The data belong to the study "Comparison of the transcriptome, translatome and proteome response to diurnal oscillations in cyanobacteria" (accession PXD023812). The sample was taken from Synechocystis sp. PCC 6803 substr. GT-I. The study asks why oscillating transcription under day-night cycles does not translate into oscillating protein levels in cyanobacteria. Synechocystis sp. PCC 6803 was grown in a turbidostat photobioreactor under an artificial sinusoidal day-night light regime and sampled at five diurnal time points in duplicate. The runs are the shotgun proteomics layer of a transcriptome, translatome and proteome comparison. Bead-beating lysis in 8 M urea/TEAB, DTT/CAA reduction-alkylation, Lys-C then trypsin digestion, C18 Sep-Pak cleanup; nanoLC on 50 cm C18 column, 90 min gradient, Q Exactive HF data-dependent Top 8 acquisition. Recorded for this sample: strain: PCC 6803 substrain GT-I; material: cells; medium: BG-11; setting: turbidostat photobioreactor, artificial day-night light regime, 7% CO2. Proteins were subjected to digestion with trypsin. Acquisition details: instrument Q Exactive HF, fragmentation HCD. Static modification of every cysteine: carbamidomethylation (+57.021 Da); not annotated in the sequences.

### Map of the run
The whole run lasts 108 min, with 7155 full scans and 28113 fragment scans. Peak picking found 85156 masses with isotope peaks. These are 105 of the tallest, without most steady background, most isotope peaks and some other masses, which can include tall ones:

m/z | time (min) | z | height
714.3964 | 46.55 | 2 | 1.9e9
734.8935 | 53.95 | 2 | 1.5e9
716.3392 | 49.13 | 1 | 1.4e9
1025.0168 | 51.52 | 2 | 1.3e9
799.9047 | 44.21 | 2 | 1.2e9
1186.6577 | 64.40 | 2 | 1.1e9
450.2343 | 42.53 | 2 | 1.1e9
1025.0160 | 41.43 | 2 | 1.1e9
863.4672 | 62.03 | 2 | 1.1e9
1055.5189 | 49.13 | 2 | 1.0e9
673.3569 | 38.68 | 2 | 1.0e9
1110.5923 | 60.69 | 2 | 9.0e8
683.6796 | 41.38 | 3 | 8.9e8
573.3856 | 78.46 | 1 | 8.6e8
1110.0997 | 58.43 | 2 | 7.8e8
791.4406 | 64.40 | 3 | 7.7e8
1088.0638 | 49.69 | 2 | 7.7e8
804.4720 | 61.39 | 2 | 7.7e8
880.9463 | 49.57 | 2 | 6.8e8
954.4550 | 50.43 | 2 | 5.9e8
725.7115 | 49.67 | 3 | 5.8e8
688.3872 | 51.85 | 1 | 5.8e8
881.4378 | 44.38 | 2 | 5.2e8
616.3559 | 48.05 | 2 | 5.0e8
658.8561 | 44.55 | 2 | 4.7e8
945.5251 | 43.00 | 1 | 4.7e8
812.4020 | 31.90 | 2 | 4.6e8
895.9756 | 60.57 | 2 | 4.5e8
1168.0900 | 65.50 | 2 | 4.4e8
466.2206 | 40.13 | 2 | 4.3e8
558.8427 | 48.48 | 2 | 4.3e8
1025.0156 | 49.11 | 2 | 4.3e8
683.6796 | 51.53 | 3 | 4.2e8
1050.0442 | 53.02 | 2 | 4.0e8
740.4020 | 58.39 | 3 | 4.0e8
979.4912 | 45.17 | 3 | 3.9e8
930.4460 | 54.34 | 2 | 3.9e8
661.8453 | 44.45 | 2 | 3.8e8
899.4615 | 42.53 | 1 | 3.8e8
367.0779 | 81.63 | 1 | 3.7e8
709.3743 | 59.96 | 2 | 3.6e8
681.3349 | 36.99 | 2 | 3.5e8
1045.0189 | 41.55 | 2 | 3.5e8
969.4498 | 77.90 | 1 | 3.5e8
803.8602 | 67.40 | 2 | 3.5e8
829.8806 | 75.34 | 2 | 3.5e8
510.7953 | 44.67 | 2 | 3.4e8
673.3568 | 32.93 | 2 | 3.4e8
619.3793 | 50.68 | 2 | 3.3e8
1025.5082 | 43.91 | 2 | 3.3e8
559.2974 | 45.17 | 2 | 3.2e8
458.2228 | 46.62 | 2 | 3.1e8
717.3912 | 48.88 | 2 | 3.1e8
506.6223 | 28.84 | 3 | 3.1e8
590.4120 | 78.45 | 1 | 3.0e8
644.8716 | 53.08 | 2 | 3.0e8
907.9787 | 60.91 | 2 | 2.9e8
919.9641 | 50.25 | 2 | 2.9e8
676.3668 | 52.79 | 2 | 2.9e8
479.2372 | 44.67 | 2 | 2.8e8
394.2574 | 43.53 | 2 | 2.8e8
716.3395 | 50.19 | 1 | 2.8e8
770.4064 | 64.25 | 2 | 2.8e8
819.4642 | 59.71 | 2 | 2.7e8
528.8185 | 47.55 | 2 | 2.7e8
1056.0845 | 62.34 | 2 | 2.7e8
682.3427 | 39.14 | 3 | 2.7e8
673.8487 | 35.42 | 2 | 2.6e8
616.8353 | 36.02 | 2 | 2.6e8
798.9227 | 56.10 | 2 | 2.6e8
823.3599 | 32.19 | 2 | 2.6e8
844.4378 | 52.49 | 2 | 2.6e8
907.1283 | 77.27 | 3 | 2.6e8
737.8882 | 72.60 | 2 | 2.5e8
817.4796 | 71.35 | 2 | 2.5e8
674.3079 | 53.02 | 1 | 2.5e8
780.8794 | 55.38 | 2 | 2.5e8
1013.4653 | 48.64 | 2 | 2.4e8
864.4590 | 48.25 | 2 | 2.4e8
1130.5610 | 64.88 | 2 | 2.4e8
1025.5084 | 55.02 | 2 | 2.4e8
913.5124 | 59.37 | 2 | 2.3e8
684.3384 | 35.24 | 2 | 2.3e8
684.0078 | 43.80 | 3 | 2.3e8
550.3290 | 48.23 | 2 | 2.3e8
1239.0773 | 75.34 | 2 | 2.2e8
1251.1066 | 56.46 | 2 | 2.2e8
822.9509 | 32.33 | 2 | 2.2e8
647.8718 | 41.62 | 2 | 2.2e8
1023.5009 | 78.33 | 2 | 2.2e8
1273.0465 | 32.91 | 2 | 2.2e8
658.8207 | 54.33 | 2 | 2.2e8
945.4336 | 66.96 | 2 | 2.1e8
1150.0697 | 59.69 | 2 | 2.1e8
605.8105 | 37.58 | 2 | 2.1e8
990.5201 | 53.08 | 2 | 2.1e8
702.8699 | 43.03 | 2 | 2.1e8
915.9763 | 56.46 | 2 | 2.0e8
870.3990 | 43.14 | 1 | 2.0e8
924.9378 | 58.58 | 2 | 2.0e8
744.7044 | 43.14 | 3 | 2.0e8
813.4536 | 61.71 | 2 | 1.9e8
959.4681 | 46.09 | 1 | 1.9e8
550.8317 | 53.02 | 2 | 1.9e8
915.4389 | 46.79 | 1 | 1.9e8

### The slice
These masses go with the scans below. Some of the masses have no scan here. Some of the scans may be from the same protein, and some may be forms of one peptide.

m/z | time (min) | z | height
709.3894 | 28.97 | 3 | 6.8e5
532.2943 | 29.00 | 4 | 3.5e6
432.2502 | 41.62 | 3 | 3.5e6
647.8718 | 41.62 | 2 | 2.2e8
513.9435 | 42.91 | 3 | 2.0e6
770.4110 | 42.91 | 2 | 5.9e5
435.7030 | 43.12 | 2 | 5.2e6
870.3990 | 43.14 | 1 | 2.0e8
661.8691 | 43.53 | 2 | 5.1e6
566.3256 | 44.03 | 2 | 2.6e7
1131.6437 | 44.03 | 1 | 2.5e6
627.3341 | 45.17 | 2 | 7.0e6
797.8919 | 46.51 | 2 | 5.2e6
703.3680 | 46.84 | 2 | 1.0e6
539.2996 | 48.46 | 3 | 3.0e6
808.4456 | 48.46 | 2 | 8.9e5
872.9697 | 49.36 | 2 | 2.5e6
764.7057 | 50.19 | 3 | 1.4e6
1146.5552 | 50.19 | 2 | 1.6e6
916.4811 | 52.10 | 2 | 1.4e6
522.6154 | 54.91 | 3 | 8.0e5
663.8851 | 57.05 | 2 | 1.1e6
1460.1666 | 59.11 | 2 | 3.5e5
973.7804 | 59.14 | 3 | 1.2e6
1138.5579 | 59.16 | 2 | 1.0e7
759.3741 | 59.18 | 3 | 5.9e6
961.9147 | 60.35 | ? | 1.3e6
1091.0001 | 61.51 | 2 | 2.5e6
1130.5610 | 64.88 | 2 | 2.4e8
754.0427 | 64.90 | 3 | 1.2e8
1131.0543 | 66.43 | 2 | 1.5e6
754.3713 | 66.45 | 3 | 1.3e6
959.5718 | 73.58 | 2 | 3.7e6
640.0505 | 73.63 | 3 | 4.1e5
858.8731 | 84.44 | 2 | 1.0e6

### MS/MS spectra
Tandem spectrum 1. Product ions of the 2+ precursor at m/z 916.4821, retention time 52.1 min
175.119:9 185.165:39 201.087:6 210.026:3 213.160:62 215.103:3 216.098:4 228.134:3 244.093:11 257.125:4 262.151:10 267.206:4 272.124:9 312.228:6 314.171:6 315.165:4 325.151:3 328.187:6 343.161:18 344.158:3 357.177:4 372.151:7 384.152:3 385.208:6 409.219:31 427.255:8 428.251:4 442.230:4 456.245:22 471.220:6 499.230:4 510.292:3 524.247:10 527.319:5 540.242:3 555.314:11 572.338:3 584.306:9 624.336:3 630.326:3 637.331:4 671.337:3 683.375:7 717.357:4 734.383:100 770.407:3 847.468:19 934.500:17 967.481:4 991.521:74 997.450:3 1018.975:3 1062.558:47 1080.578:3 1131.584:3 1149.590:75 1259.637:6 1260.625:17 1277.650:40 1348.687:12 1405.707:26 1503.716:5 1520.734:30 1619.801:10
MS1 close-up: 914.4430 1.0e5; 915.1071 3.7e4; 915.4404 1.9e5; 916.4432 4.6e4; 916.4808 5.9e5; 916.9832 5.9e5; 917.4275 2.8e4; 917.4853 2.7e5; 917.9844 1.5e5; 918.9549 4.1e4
Best hit: VLVDGAQSAGSLPLDFSR (99%)
Peak assignments: 734.38 y(6); 1149.59 y(11); 991.52 y(9); 213.16 b(2); 1062.56 y(10); 1277.65 y(12); 185.17 a(2); 409.22 y(3); 1520.73 y(15); 1405.71 y(14); 847.47 y(7); 343.16 int VDGA; 1260.63 y(12)-NH3; 934.50 y(8); 1348.69 y(13); 555.31 b(6); 244.09 int DGA; 1619.80 y(16); 262.15 y(2); 524.25 y(4); 272.12 int VDG; 175.12 y(1); 427.26 b(4); 372.15 int DGAQ; 683.38 b(7); 328.19 int LVD; 1259.64 y(12)-H2O; 385.21 int LVDG; 312.23 b(3); 527.32 a(6); 1503.72 y(15)-NH3; 967.48 b(11)-H2O; 637.33 y(5); 717.36 y(6)-NH3; 257.13 int GAQ; 216.10 int QS; 1131.58 y(11)-H2O; 770.41 b(8); 630.33 y(12)-H2O^2; 344.16 int GAQS; 1080.58 b(12)-H2O; 215.10 int VD

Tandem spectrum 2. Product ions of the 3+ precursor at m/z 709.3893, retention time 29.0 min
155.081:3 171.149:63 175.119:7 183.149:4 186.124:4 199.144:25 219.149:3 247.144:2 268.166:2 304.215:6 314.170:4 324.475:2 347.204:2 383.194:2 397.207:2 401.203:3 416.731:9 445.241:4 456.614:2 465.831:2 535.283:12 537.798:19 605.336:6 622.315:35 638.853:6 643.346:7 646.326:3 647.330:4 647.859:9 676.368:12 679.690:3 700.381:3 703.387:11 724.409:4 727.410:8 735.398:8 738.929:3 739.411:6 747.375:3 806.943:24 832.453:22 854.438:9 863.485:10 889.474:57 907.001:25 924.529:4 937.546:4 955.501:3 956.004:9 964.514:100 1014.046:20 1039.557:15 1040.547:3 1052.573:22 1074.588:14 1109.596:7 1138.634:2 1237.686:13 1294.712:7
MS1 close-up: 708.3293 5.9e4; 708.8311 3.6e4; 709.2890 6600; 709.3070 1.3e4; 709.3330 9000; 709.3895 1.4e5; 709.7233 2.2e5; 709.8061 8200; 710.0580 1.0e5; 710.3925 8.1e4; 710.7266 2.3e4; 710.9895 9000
Best hit: VVDSLGRPIDGKGPISSTATR (99%)
Peak assignments: 964.51 y(19)^2; 171.15 a(2); 889.47 y(9); 622.32 y(6); 199.14 b(2); 907.00 y(18)^2; 806.94 y(16)^2; 1052.57 b(10); 832.45 y(8); 1014.05 y(20)^2; 537.80 y(11)^2; 1074.59 y(11); 1237.69 b(12); 535.28 y(5); 676.37 y(20)^3; 703.39 precursor-H2O^3; 863.49 y(17)^2; 956.00 y(19)-NH3^2; 416.73 y(8)^2; 647.86 b(13)^2; 727.41 b(7); 735.40 y(7); 643.35 y(13)-NH3^2; 1294.71 b(13); 1109.60 b(11); 175.12 y(1); 638.85 b(13)-H2O^2; 445.24 y(9)^2; 186.12 int GK; 937.55 b(9); 314.17 b(3); 401.20 b(4); 700.38 y(14)^2; 155.08 int GP; 955.50 y(19)-H2O^2; 383.19 b(4)-H2O; 268.17 int GPI; 347.20 y(3)

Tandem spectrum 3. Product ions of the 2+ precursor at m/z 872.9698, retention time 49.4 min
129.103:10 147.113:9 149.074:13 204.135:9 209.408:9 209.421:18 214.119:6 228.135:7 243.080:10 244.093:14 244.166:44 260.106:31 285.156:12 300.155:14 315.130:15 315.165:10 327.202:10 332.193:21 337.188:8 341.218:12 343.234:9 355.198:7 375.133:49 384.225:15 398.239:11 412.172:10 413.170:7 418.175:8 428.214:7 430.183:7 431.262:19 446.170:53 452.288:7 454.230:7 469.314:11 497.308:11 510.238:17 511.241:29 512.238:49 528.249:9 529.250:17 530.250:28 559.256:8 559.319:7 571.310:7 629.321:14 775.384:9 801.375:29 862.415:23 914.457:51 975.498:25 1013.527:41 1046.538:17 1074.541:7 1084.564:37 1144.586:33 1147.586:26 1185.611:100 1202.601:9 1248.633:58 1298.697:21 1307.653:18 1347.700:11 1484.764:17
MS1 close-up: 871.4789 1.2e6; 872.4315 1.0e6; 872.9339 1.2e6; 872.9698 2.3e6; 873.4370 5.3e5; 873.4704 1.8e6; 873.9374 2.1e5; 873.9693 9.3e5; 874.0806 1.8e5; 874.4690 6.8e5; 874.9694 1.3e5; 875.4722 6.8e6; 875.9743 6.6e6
Best hit: LGINVTTAISGEEALEK (99%)
Peak assignments: 1248.63 y(12); 1147.59 y(11); 975.50 y(9); 862.42 y(8); 1046.54 y(10); 398.24 b(4); 1347.70 y(13); 497.31 b(5); 469.31 a(5); 129.10 y(1)-H2O; 775.38 y(7); 147.11 y(1); 571.31 y(5)-H2O

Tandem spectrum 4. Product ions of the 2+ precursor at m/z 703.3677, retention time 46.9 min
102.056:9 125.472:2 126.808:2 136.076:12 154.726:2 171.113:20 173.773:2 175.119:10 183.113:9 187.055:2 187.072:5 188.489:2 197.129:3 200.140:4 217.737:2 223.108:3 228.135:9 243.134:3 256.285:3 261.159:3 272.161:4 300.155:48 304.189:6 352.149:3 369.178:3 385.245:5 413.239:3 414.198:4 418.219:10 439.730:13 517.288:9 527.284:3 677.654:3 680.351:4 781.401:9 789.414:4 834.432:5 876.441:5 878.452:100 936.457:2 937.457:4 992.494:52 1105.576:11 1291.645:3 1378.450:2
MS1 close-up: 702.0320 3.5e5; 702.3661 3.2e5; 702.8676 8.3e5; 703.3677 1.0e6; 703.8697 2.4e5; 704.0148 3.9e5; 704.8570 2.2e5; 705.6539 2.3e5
Best hit: LGEINPTYVGWR via the M+1 peak (99%)
Peak assignments: 878.45 y(7); 992.49 y(8); 300.16 b(3); 171.11 b(2); 439.73 y(7)^2; 136.08 imm Y; 1105.58 y(9); 418.22 y(3); 175.12 y(1); 517.29 y(4); 228.14 int IN; 102.06 imm E; 781.40 y(6); 385.25 a(4); 187.07 int GE; 414.20 int GEIN; 680.35 y(5); 200.14 int IN-CO; 272.16 a(3); 243.13 int EI; 413.24 b(4); 527.28 b(5); 1291.65 y(11)

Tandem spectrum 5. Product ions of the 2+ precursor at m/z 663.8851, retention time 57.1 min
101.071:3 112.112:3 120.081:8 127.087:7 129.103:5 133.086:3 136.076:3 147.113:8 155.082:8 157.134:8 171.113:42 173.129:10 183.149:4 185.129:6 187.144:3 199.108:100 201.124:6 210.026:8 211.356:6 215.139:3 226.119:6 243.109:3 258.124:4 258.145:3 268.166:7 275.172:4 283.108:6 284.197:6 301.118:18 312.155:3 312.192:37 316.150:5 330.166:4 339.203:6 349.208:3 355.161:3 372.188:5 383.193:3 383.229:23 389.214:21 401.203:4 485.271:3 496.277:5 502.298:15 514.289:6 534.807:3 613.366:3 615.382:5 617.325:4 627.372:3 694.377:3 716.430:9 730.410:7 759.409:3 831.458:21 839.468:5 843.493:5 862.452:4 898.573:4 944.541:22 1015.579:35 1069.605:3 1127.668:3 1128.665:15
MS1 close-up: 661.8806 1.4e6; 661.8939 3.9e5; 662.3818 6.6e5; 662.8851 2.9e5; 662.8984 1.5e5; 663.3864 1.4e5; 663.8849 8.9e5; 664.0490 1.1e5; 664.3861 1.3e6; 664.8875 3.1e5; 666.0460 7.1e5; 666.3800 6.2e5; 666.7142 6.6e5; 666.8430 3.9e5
Best hit: (+26)-TAIAIDTIINQK (85%)
Peak assignments: 199.11 b(2); 171.11 a(2); 312.19 b(3); 1015.58 y(9); 383.23 b(4); 944.54 y(8); 389.21 y(3); 831.46 y(7); 502.30 y(4); 1128.67 y(10); 716.43 y(6); 147.11 y(1); 157.13 int AI-CO; 185.13 int AI; 284.20 a(3); 129.10 y(1)-H2O; 372.19 y(3)-NH3; 615.38 y(5); 275.17 y(2); 330.17 int IDT; 401.20 int AIDT; 215.14 int TI; 243.11 int NQ; 258.15 y(2)-NH3; 101.07 imm Q; 312.16 int IDT-H2O; 187.14 int TI-CO; 485.27 y(4)-NH3; 694.38 b(7)-H2O

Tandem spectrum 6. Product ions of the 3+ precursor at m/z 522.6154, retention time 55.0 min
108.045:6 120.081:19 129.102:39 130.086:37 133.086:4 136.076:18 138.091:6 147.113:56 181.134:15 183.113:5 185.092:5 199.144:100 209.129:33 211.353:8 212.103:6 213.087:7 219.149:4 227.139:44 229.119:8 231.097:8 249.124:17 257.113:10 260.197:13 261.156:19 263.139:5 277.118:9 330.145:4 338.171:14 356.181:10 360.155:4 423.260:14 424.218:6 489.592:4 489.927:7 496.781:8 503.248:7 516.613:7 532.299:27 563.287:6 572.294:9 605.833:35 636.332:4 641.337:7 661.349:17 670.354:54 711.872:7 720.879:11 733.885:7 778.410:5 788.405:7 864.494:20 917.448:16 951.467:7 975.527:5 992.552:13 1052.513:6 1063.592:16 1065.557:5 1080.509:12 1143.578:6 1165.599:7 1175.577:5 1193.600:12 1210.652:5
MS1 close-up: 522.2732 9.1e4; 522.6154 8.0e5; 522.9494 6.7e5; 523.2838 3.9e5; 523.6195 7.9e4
Best hit: (+26)-VTEFAQGLRDYLK (75%)
Peak assignments: 199.14 a(2); 147.11 y(1); 670.35 y(11)^2; 227.14 b(2); 129.10 y(1)-H2O; 130.09 y(1)-NH3; 605.83 y(10)^2; 209.13 b(2)-H2O; 532.30 y(9)^2; 864.49 y(7); 120.08 imm F; 136.08 imm Y; 661.35 y(11)-H2O^2; 249.12 int EF-CO; 1063.59 y(9); 338.17 b(3)-H2O; 423.26 y(3); 992.55 y(8); 260.20 y(2); 720.88 y(12)^2; 356.18 b(3); 572.29 b(10)^2; 277.12 int EF; 496.78 y(8)^2; 231.10 int TE; 516.61 precursor-H2O^3; 213.09 int TE-H2O; 711.87 y(12)-H2O^2; 503.25 b(4); 1143.58 b(10); 563.29 b(10)-H2O^2; 1210.65 y(10); 975.53 y(8)-NH3

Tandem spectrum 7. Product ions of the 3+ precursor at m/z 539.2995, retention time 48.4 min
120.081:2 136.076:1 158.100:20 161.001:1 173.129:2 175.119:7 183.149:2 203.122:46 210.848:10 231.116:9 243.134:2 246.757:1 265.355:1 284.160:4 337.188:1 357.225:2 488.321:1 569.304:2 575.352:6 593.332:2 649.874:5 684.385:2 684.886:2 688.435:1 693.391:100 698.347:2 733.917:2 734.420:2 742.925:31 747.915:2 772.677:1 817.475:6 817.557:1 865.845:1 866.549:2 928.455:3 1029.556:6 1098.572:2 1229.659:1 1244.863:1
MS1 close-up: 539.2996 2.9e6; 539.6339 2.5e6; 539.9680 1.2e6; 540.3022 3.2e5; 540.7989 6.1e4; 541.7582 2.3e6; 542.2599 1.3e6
Best hit: MVSIRPDEISSIIR (99%)
Peak assignments: 693.39 y(12)^2; 203.12 a(2); 742.93 y(13)^2; 231.12 b(2); 175.12 y(1); 575.35 y(5); 817.48 y(7); 1029.56 y(9); 649.87 y(11)^2; 928.46 b(8); 734.42 y(13)-H2O^2+i; 357.23 int SIR; 243.13 int EI; 684.39 b(6); 733.92 y(13)-H2O^2; 593.33 y(10)^2; 688.44 y(6); 488.32 y(4)

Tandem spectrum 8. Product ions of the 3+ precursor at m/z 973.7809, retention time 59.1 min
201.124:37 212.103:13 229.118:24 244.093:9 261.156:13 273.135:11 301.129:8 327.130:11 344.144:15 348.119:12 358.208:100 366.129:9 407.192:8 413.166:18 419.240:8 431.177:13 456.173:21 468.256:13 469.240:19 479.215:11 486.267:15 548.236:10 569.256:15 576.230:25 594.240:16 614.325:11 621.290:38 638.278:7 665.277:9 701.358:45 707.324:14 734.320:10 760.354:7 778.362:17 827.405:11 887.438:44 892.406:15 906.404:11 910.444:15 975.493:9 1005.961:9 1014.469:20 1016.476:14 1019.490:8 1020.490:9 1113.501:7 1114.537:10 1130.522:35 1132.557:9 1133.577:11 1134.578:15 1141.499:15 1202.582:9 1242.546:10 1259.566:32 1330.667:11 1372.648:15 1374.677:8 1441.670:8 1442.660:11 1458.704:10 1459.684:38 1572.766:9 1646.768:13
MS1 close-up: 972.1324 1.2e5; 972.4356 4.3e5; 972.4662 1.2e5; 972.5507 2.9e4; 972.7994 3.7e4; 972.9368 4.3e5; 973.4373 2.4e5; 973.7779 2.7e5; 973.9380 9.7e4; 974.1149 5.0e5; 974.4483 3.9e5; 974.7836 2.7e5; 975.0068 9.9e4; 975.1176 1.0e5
Best hit: DIDSYLANPDNELSLENEWSQQPNK (99%)
Peak assignments: 358.21 y(3); 701.36 y(6); 887.44 y(7); 1459.68 y(12); 201.12 a(2); 1130.52 y(9); 1259.57 y(10); 576.23 b(5)-H2O; 229.12 b(2); 456.17 int PDNE; 1014.47 y(17)^2; 469.24 y(4)-NH3; 413.17 b(4)-H2O; 778.36 b(7); 594.24 b(5); 892.41 b(8); 344.14 b(3); 486.27 y(4); 569.26 int PDNEL; 1372.65 y(11); 1016.48 y(8); 707.32 b(6); 212.10 int NP; 431.18 b(4); 468.26 y(4)-H2O; 261.16 y(2); 348.12 int DSY-H2O; 479.22 int IDSY; 327.13 int NPD; 614.33 y(5); 1242.55 y(10)-NH3; 1572.77 y(13); 1005.96 y(17)-NH3^2; 366.13 int DSY; 244.09 int NE; 1441.67 y(12)-H2O; 1113.50 y(9)-NH3; 760.35 b(7)-H2O
Probably co-isolated: NWGMQQDLFSYSAPFR (2+), giving 301.13 b(2); 419.24 y(3); 827.41 y(7); 1202.58 y(10); 1458.70 y(12); 1646.77 y(14)

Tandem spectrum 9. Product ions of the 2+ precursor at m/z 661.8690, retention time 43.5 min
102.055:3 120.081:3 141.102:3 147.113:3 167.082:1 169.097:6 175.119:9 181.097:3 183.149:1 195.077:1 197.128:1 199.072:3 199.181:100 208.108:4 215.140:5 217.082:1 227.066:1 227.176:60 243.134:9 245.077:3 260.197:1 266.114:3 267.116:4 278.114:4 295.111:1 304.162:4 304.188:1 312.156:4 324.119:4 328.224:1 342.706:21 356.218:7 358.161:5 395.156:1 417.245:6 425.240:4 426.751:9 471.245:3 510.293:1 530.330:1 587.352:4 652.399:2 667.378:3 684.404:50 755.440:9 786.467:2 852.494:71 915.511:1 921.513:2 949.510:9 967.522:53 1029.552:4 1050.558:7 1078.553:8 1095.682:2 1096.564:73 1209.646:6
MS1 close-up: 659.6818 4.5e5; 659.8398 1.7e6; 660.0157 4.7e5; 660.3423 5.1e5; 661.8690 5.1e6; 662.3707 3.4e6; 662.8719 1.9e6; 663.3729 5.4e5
Best hit: LLES(fo)PAPGIIER (90%)
Peak assignments: 199.18 a(2); 1096.56 y(10); 852.49 y(8); 227.18 b(2); 967.52 y(9); 684.40 y(6); 342.71 y(6)^2; 175.12 y(1); 426.75 y(8)^2; 949.51 y(9)-H2O; 243.13 int LE; 755.44 y(7); 1078.55 y(10)-H2O; 356.22 b(3); 169.10 int PA; 417.25 y(3); 1209.65 y(11); 358.16 int LES(fo); 215.14 int LE-CO; 587.35 y(5); 304.16 y(2); 141.10 int PA-CO; 245.08 int ES(fo); 102.06 imm E; 471.25 b(4); 667.38 y(6)-NH3; 217.08 int ES(fo)-CO; 227.07 int ES(fo)-H2O; 510.29 int PGIIE; 530.33 y(4); 328.22 a(3)

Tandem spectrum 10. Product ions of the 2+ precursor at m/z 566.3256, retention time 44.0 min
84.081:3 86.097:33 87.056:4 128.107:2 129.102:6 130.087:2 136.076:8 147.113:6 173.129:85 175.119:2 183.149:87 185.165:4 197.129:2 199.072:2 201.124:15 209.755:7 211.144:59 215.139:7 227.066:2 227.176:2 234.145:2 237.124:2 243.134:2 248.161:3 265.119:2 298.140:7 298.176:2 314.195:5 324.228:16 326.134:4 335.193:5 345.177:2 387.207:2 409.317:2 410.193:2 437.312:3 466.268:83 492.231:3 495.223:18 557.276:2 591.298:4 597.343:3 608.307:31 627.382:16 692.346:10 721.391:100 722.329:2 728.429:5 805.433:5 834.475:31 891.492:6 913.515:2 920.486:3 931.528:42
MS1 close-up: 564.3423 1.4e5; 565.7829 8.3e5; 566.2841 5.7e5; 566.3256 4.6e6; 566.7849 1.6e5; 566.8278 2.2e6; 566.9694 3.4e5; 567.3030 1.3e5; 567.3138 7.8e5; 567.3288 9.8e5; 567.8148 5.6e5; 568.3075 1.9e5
Best hit: SIPIILCSTK (99%)
Peak assignments: 721.39 y(6); 183.15 int IP-CO; 173.13 a(2); 466.27 y(8)^2; 211.14 int IP; 931.53 y(8); 86.10 imm L/I; 608.31 y(5); 834.48 y(7); 495.22 y(4); 324.23 int IPI; 201.12 b(2); 129.10 y(1)-H2O; 147.11 y(1); 335.19 y(3); 437.31 int IPII; 597.34 int PIILC; 84.08 imm K-NH3; 248.16 y(2); 130.09 y(1)-NH3; 387.21 int ILC; 913.52 y(8)-H2O; 298.18 b(3); 227.18 int II

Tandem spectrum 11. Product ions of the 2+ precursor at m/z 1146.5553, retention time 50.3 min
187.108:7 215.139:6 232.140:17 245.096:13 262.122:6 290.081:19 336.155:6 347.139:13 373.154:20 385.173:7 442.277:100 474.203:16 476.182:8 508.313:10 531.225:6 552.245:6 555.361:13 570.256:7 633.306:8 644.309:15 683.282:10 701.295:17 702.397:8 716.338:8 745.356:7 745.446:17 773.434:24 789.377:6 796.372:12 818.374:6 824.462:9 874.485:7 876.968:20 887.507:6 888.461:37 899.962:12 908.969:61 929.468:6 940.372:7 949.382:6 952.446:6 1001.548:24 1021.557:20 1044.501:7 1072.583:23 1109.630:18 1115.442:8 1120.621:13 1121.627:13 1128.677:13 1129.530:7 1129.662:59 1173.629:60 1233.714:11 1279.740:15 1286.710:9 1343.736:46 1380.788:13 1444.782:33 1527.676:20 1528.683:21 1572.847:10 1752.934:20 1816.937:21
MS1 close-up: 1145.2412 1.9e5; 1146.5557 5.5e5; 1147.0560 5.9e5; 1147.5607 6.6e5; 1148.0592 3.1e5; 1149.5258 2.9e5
Best hit: SVCEPM(ox)QTGITAIDAM(ox)IPIGR (99%)
Peak assignments: 442.28 y(4); 908.97 y(17)^2; 1173.63 y(11); 1343.74 y(13); 888.46 y(8); 1444.78 y(14); 773.43 y(7); 1001.55 y(9); 1072.58 y(10); 1816.94 y(17); 1752.93 y(17)-CH4SO; 876.97 y(17)-CH4SO^2; 373.15 int PM(ox)Q; 290.08 int CE; 1109.63 y(11)-CH4SO; 232.14 y(2); 474.20 int PM(ox)QT; 1279.74 y(13)-CH4SO; 644.31 int PM(ox)QTGI; 245.10 int PM(ox); 555.36 y(5); 1380.79 y(14)-CH4SO; 347.14 b(3); 899.96 y(17)-H2O^2; 1572.85 y(15); 824.46 y(8)-CH4SO; 1286.71 y(12); 476.18 b(4); 702.40 y(6); 1044.50 y(19)-H2O^2; 187.11 b(2); 949.38 b(8); 215.14 int IT; 531.23 int PM(ox)QTG

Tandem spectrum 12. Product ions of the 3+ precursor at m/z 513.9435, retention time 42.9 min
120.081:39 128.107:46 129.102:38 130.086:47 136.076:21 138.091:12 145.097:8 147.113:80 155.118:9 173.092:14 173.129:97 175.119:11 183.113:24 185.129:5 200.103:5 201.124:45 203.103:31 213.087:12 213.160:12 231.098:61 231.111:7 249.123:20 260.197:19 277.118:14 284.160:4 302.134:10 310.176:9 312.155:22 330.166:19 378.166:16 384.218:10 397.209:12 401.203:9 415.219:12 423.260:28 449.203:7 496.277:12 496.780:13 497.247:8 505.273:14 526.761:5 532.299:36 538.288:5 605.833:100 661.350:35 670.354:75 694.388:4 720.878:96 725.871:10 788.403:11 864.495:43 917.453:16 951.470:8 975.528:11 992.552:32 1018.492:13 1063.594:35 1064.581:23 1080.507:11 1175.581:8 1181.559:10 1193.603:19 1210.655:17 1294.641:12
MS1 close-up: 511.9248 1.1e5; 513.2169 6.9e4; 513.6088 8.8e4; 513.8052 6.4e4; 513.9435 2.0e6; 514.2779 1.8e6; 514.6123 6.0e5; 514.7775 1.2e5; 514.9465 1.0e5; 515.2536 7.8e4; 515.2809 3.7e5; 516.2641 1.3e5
Best hit: VTEFAQGLRDYLK (99%)
Peak assignments: 605.83 y(10)^2; 173.13 a(2); 720.88 y(12)^2; 147.11 y(1); 670.35 y(11)^2; 231.10 int TE; 130.09 y(1)-NH3; 201.12 b(2); 864.50 y(7); 120.08 imm F; 129.10 y(1)-H2O; 532.30 y(9)^2; 1063.59 y(9); 661.35 y(11)-H2O^2; 992.55 y(8); 203.10 int TE-CO; 423.26 y(3); 183.11 b(2)-H2O; 312.16 b(3)-H2O; 136.08 imm Y; 249.12 int EF-CO; 260.20 y(2); 330.17 b(3); 1210.66 y(10); 378.17 int TEF; 277.12 int EF; 496.78 y(8)^2; 213.09 int TE-H2O; 975.53 y(8)-NH3; 449.20 int TEFA; 538.29 y(4); 200.10 int AQ; 694.39 y(5)

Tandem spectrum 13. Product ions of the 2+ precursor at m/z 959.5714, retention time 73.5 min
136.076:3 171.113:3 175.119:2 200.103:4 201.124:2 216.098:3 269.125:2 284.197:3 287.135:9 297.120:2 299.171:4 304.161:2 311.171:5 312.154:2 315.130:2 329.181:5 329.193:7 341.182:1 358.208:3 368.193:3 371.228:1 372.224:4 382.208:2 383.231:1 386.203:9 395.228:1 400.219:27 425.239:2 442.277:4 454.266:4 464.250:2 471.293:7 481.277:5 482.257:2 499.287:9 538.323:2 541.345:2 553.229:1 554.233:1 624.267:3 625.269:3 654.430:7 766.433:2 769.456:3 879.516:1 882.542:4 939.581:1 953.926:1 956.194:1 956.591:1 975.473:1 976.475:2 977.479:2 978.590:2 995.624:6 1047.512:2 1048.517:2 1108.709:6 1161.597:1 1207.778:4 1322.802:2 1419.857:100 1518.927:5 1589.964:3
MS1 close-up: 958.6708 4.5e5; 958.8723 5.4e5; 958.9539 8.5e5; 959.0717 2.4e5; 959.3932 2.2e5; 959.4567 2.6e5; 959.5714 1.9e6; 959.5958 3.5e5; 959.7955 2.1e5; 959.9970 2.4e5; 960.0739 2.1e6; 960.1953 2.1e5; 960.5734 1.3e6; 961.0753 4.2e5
Best hit: LSQAVPDVIILDIVLPGR (99%)
Peak assignments: 1419.86 y(13); 400.22 b(4); 287.14 int SQA; 386.20 int SQAV; 499.29 b(5); 471.29 a(5); 654.43 y(6); 329.19 y(3); 995.62 y(9); 1108.71 y(10); 329.18 b(3); 311.17 b(3)-H2O; 481.28 b(5)-H2O; 1518.93 y(14); 1207.78 y(11); 442.28 y(4); 882.54 y(8); 200.10 int QA; 372.22 a(4); 299.17 int QAV; 216.10 int SQ; 769.46 y(7); 1589.96 b(15); 171.11 int AV; 482.26 b(5)-NH3; 312.15 b(3)-NH3; 425.24 int PDVI; 541.35 y(5); 382.21 b(4)-H2O; 538.32 int PDVII; 175.12 y(1); 201.12 b(2); 978.59 y(9)-NH3; 1322.80 y(12); 269.13 int SQA-H2O

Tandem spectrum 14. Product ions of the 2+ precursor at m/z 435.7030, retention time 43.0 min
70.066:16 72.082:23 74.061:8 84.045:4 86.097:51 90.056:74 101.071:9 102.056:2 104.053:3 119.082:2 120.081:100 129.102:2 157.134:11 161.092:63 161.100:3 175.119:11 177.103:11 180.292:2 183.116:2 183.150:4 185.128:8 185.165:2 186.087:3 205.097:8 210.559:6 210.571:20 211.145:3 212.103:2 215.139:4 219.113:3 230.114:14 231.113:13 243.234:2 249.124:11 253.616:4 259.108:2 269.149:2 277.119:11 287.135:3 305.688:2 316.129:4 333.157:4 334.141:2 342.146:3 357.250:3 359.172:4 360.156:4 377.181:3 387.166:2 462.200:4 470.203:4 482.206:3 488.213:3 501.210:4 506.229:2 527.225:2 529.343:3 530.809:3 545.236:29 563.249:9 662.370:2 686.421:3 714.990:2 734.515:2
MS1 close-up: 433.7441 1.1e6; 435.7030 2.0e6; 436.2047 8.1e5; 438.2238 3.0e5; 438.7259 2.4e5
Best hit: EFTQGFAA (98%)
Peak assignments: 120.08 imm F; 90.06 y(1); 161.09 y(2); 545.24 b(5)-H2O; 230.11 int TQ; 177.10 int GF-CO; 249.12 a(2); 277.12 b(2); 563.25 b(5); 101.07 imm Q; 74.06 imm T; 205.10 int GF; 359.17 int FTQ-H2O; 360.16 b(3)-H2O; 333.16 int QGF; 84.05 imm E-H2O; 488.21 b(4)-H2O; 287.14 int TQG; 186.09 int QG; 377.18 int FTQ; 219.11 int FA; 259.11 b(2)-H2O; 506.23 b(4); 102.06 a(1); 212.10 int TQ-H2O

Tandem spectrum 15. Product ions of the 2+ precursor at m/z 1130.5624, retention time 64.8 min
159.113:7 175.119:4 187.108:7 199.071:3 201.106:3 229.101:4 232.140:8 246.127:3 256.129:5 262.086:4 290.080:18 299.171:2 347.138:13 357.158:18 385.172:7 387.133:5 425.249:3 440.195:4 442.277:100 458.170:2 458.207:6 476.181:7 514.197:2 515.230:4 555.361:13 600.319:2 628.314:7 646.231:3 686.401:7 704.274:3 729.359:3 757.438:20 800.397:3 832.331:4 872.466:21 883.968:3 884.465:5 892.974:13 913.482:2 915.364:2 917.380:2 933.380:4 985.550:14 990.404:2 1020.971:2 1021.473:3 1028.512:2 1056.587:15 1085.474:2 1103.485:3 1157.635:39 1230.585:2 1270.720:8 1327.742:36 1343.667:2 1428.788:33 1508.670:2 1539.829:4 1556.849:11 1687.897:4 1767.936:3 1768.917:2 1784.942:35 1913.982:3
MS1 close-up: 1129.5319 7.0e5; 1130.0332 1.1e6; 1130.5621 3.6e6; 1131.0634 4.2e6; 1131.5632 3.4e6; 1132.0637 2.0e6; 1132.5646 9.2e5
Compared with scan 11, this peptide measures about 31.99 Da lighter. The peaks in common include scan 11's b(2), b(3), b(4), y(2), y(4) and y(5). Shifted by that mass, divided by the ion's charge: that scan's y(17) to 1784.94, y(17)^2 to 892.97.
Best hit: SVCEPMQTGITAIDAMIPIGR (99%)
Peak assignments: 442.28 y(4); 1157.64 y(11); 1327.74 y(13); 1784.94 y(17); 1428.79 y(14); 872.47 y(8); 757.44 y(7); 357.16 int PMQ; 290.08 int CE; 1056.59 y(10); 985.55 y(9); 892.97 y(17)^2; 555.36 y(5); 347.14 b(3); 1556.85 y(15); 232.14 y(2); 1270.72 y(12); 476.18 b(4); 686.40 y(6); 187.11 b(2); 628.31 int PMQTGI; 159.11 a(2); 458.21 int PMQT; 387.13 int CEP; 884.47 y(17)-NH3^2; 1539.83 y(15)-NH3; 1687.90 y(16); 933.38 b(8); 229.10 int PM; 262.09 int CE-CO; 515.23 int PMQTG; 175.12 y(1); 832.33 b(7); 201.11 int PM-CO; 1913.98 y(18); 1103.49 b(10); 425.25 y(4)-NH3; 704.27 b(6); 883.97 y(17)-H2O^2; 1028.51 y(19)-H2O^2; 915.36 b(8)-H2O; 458.17 b(4)-H2O; 1085.47 b(10)-H2O; 990.40 b(9)

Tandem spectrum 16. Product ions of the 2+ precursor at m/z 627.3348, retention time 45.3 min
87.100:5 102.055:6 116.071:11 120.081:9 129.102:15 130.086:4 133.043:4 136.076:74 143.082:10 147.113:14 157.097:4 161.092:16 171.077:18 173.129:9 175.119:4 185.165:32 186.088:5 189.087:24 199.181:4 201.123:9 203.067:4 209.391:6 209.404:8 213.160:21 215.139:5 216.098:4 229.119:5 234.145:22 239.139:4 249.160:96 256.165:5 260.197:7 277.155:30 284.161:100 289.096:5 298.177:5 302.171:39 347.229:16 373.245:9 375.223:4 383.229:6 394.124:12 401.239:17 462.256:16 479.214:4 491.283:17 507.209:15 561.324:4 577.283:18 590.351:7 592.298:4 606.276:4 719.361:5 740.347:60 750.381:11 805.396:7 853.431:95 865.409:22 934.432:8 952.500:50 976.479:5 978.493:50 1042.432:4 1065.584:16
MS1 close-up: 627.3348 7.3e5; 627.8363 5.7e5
Best hit: STLVIYDDLSK (99%)
Peak assignments: 284.16 b(3)-H2O; 249.16 int IY-CO; 853.43 y(7); 136.08 imm Y; 740.35 y(6); 952.50 y(8); 302.17 b(3); 185.17 int LV-CO; 277.16 int IY; 189.09 b(2); 234.15 y(2); 213.16 int LV; 171.08 b(2)-H2O; 577.28 y(5); 401.24 b(4); 347.23 y(3); 462.26 y(4); 1065.58 y(9); 161.09 a(2); 129.10 y(1)-H2O; 507.21 int IYDD; 147.11 y(1); 394.12 int YDD; 373.25 a(4); 201.12 int LS; 173.13 int LS-CO; 383.23 b(4)-H2O; 215.14 int TL; 229.12 int DL; 130.09 y(1)-NH3

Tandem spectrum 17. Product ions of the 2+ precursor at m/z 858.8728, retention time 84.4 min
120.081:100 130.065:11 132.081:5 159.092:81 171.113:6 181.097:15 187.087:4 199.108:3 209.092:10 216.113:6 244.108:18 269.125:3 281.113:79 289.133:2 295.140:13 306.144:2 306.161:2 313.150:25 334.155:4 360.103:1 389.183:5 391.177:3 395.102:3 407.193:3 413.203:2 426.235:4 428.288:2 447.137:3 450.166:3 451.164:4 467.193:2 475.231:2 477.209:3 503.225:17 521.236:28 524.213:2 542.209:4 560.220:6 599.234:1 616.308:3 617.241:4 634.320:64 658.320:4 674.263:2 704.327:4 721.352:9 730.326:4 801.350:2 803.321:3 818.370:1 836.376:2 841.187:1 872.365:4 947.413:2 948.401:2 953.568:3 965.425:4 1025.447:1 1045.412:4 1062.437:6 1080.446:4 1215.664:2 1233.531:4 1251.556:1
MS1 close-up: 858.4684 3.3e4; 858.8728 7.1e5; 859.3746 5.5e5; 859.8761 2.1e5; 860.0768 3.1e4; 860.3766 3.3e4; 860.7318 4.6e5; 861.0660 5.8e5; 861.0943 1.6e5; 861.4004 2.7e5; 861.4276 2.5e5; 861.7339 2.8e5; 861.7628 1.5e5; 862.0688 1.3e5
Best hit: (pyro)-QPPTNLSDEDIGWFD (99%)
Peak assignments: 120.08 imm F; 159.09 imm W; 281.11 y(2); 634.32 b(6); 521.24 b(5); 313.15 int PTN; 244.11 int GW; 503.23 b(5)-H2O; 181.10 a(2); 295.14 int PTN-H2O; 209.09 b(2); 721.35 b(7); 1062.44 b(10)-H2O; 216.11 int GW-CO; 171.11 int IG; 389.18 b(4)-H2O; 1080.45 b(10); 426.24 int PTNL; 704.33 b(7)-NH3; 334.16 int WF; 965.43 b(9); 1233.53 b(12)-NH3; 199.11 int PT; 447.14 int SDED; 407.19 b(4); 391.18 int GWF; 616.31 b(6)-H2O; 306.16 int WF-CO; 467.19 y(3); 948.40 b(9)-NH3; 306.14 b(3); 836.38 b(8); 947.41 b(9)-H2O; 524.21 y(4); 360.10 int DED; 818.37 b(8)-H2O

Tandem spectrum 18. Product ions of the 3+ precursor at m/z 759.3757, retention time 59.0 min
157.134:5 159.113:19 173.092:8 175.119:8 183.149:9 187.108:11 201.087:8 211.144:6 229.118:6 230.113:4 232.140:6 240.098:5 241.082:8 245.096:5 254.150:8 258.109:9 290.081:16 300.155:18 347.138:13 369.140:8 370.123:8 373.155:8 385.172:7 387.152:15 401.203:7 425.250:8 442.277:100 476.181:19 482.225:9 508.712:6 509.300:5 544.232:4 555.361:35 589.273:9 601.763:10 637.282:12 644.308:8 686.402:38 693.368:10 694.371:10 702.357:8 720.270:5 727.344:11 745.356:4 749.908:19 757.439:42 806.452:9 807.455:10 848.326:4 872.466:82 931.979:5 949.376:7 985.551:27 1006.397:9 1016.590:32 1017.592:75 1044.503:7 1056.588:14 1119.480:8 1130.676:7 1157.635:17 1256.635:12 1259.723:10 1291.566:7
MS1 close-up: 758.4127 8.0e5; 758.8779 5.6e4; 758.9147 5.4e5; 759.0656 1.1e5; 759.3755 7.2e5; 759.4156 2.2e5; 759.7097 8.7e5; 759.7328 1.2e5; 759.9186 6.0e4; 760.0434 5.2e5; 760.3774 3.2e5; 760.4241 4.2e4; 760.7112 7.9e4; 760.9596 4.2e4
Against scan 11, the neutral mass is about 15.99 Da lighter. The peaks in common include scan 11's b(2), b(3), b(4), b(8), y(2), y(4) and y(5). Shifted by that mass: that scan's y(6) to 686.40, y(7) to 757.44, y(8) to 872.47, y(9) to 985.55, y(10) to 1056.59.
Best hit: SVCEPM(ox)QTGITAIDAMIPIGR (99%)
Peak assignments: 442.28 y(4); 872.47 y(8); 757.44 y(7); 686.40 y(6); 555.36 y(5); 985.55 y(9); 476.18 b(4); 159.11 a(2); 300.16 int AID; 1157.64 y(11); 290.08 int CE; 1056.59 y(10); 347.14 b(3); 187.11 b(2); 1006.40 b(9); 183.15 int IP-CO; 1119.48 b(10); 173.09 int TA; 644.31 int PM(ox)QTGI; 373.16 int PM(ox)Q; 175.12 y(1); 425.25 y(4)-NH3; 1291.57 b(12); 401.20 int TAID; 949.38 b(8); 211.14 int IP; 229.12 int ID; 232.14 y(2); 245.10 int PM(ox); 720.27 b(6); 230.11 int QT; 848.33 b(7)
Probably co-isolated: QEELPIIGNFSLR (2+), giving 258.11 b(2); 387.15 b(3); 693.37 y(6); 806.45 y(7); 1016.59 y(9)

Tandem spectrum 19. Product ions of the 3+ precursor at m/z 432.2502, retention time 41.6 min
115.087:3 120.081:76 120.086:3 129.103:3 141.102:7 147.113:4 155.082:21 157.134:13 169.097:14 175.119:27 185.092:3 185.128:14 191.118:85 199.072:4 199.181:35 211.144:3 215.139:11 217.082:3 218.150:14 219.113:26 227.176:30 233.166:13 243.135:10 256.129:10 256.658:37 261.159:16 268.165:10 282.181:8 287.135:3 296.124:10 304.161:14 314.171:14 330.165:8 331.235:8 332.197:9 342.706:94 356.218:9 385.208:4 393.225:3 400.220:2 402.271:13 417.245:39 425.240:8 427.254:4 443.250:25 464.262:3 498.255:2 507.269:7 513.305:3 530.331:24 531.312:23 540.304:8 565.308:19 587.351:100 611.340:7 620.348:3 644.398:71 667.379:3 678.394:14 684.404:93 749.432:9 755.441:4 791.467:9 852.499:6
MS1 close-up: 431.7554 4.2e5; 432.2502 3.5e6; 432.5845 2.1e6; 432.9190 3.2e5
Relative to scan 9, this peptide measures about 27.99 Da lighter. The peaks in common include that scan's y(2), y(3), y(4), y(5), y(6), y(6)^2, y(7) and y(8). Shifted by that mass: scan 9's b(4) to 443.25.
Best hit: LLESPAPGIIER (99%)
Peak assignments: 587.35 y(5); 342.71 y(6)^2; 684.40 y(6); 417.25 y(3); 199.18 a(2); 227.18 b(2); 175.12 y(1); 443.25 b(4); 530.33 y(4); 155.08 int PG; 304.16 y(2); 169.10 int PA; 215.14 int LE-CO; 268.17 int PGI; 256.13 int SPA; 243.14 int LE; 356.22 b(3); 540.30 b(5); 330.17 int LES; 425.24 b(4)-H2O; 141.10 int PA-CO; 611.34 b(6); 852.50 y(8); 199.07 int ES-H2O; 755.44 y(7); 287.14 y(2)-NH3; 513.31 y(4)-NH3; 185.09 int SP; 217.08 int ES; 667.38 y(6)-NH3; 400.22 y(3)-NH3

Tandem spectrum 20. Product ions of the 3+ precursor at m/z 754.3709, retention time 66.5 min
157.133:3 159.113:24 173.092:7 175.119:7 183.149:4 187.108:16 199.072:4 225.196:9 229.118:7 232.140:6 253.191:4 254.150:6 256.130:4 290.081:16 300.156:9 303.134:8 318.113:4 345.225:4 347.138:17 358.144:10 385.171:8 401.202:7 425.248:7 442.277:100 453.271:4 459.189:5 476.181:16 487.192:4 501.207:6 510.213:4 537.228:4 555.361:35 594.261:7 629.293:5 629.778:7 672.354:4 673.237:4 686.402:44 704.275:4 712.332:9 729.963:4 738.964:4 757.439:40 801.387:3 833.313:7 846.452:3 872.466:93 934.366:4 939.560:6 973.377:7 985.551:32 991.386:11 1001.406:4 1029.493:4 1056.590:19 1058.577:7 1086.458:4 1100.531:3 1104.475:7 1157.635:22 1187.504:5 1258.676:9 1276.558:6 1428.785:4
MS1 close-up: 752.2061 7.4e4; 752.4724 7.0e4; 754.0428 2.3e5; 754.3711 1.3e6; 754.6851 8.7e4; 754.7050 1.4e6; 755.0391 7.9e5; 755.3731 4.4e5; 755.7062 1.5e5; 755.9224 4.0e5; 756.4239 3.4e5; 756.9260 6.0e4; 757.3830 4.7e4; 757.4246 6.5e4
Relative to scan 15, this peptide measures about 0.98 Da heavier. Shared peaks include that scan's y(5), y(6), y(7), y(8), y(9), y(10), y(11) and y(14). Moved by the same mass: that scan's b(7) to 833.31, b(8) to 934.37, b(9) to 991.39, b(10) to 1104.48.
Best hit: SVCEPMQ(deam)TGITAIDAMIPIGR (99%)
Peak assignments: 442.28 y(4); 872.47 y(8); 686.40 y(6); 757.44 y(7); 555.36 y(5); 985.55 y(9); 159.11 a(2); 1157.64 y(11); 1056.59 y(10); 347.14 b(3); 476.18 b(4); 187.11 b(2); 290.08 int CE; 991.39 b(9); 358.14 int EPM; 300.16 int AID; 425.25 y(4)-NH3; 833.31 b(7); 973.38 b(9)-H2O; 1104.48 b(10); 229.12 int ID; 401.20 int Q(deam)TGI; 175.12 y(1); 173.09 int TA; 232.14 y(2); 1276.56 b(12); 1187.50 b(11)-H2O; 629.29 int PMQ(deam)TGI; 459.19 int PMQ(deam)T; 1029.49 y(19)-NH3^2; 934.37 b(8); 345.23 y(3); 704.28 b(6); 1428.79 y(14); 1086.46 b(10)-H2O; 318.11 int DAM

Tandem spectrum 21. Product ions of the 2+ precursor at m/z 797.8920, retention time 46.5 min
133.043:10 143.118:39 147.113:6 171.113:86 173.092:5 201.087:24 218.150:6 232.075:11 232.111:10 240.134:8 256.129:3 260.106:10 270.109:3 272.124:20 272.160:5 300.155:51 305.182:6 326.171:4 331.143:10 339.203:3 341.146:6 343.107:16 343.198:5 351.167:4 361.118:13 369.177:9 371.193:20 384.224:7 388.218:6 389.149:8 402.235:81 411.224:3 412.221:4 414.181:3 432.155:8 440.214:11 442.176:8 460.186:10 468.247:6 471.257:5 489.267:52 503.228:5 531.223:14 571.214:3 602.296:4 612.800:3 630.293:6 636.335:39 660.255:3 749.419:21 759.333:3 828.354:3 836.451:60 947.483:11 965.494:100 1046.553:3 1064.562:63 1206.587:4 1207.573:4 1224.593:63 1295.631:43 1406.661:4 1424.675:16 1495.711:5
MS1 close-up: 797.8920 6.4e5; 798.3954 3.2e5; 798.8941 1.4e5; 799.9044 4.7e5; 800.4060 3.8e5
Best hit: VAEACVESLFSPSAK (99%)
Peak assignments: 965.49 y(9); 171.11 b(2); 402.24 y(4); 1064.56 y(10); 1224.59 y(11); 836.45 y(8); 489.27 y(5); 300.16 b(3); 1295.63 y(12); 636.34 y(6); 143.12 a(2); 201.09 int AE; 749.42 y(7); 272.12 int AEA; 371.19 b(4); 1424.68 y(13); 343.11 int EAC-H2O; 531.22 b(5); 361.12 int EAC; 232.08 int AC; 947.48 y(9)-H2O; 331.14 int ACV; 460.19 int EACV; 133.04 imm C(cam); 232.11 int CV-CO; 260.11 int CV; 432.16 int AEAC; 389.15 int CVE; 384.22 y(4)-H2O; 147.11 y(1); 305.18 y(3); 218.15 y(2); 630.29 b(6); 173.09 int AE-CO; 471.26 y(5)-H2O; 503.23 a(5); 1495.71 y(14); 343.20 a(4); 272.16 a(3); 1207.57 y(11)-NH3; 1406.66 y(13)-H2O; 1206.59 y(11)-H2O; 602.30 a(6); 256.13 int PSA; 759.33 b(7); 612.80 y(11)^2; 1046.55 y(10)-H2O; 828.35 b(8)-H2O

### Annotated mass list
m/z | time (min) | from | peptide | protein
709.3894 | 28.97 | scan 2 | VVDSLGRPIDGKGPISSTATR | atpA
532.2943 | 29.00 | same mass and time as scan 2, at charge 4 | VVDSLGRPIDGKGPISSTATR | atpA
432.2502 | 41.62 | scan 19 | LLESPAPGIIER | atpA
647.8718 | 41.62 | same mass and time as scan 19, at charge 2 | LLESPAPGIIER | atpA
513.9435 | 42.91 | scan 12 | VTEFAQGLRDYLK | atpA
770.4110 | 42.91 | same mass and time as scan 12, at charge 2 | VTEFAQGLRDYLK | atpA
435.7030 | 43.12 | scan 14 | EFTQGFAA | atpA
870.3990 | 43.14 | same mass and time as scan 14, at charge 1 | EFTQGFAA | atpA
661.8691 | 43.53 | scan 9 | LLES(fo)PAPGIIER | atpA
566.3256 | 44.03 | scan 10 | SIPIILCSTK | CheY subfamily (Q55447)
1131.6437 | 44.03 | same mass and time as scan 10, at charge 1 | SIPIILCSTK | CheY subfamily (Q55447)
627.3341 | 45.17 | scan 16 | STLVIYDDLSK | atpA
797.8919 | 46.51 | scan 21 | VAEACVESLFSPSAK | ycf39
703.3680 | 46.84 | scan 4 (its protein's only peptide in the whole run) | LGEINPTYVGWR via the M+1 peak | cefD (rests on one peptide)
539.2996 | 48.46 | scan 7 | MVSIRPDEISSIIR | atpA
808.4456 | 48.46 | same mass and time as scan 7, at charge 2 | MVSIRPDEISSIIR | atpA
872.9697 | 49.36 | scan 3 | LGINVTTAISGEEALEK | CheY subfamily (Q55447)
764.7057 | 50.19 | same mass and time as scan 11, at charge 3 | SVCEPM(ox)QTGITAIDAM(ox)IPIGR | atpA
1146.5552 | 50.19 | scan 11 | SVCEPM(ox)QTGITAIDAM(ox)IPIGR | atpA
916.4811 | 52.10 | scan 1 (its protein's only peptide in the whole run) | VLVDGAQSAGSLPLDFSR | cefD (rests on one peptide)
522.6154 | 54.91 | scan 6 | (+26)-VTEFAQGLRDYLK (uncertain) | atpA, if the peptide is right
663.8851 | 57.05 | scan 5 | (+26)-TAIAIDTIINQK | atpA
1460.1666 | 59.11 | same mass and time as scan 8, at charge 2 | DIDSYLANPDNELSLENEWSQQPNK | sigA
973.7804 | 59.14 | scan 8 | DIDSYLANPDNELSLENEWSQQPNK | sigA
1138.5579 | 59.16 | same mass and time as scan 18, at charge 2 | SVCEPM(ox)QTGITAIDAMIPIGR | atpA
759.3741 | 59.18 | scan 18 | SVCEPM(ox)QTGITAIDAMIPIGR | atpA
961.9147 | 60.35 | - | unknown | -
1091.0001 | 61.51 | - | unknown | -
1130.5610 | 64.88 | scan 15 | SVCEPMQTGITAIDAMIPIGR | atpA
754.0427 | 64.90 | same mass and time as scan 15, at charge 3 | SVCEPMQTGITAIDAMIPIGR | atpA
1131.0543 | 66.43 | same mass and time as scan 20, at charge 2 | SVCEPMQ(deam)TGITAIDAMIPIGR | atpA
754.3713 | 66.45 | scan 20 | SVCEPMQ(deam)TGITAIDAMIPIGR | atpA
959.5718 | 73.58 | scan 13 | LSQAVPDVIILDIVLPGR | CheY subfamily (Q55447)
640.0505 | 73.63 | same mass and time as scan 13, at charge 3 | LSQAVPDVIILDIVLPGR | CheY subfamily (Q55447)
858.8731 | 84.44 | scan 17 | (pyro)-QPPTNLSDEDIGWFD | Slr0111 protein (Q55887)

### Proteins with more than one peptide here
- Scans 1 and 4: 2 peptides of Isopenicillin N epimerase (cefD, P73679). These scans cover residues 194-211 and 249-260 of its 401 residues.
- Scans 2, 5, 7, 9, 11, 12, 14, 15, 16, 18, 19 and 20: 8 peptides of ATP synthase subunit alpha (atpA, P27179). These scans cover residues 1-14, 108-140, 142-162, 177-188, 256-266, 454-466 and 496-503 of its 503 residues. Scan 6 may belong here too.
- Scans 3, 10 and 13: 3 peptides of CheY subfamily (sll0039, Q55447). These scans cover residues 24-58 and 75-84 of its 119 residues.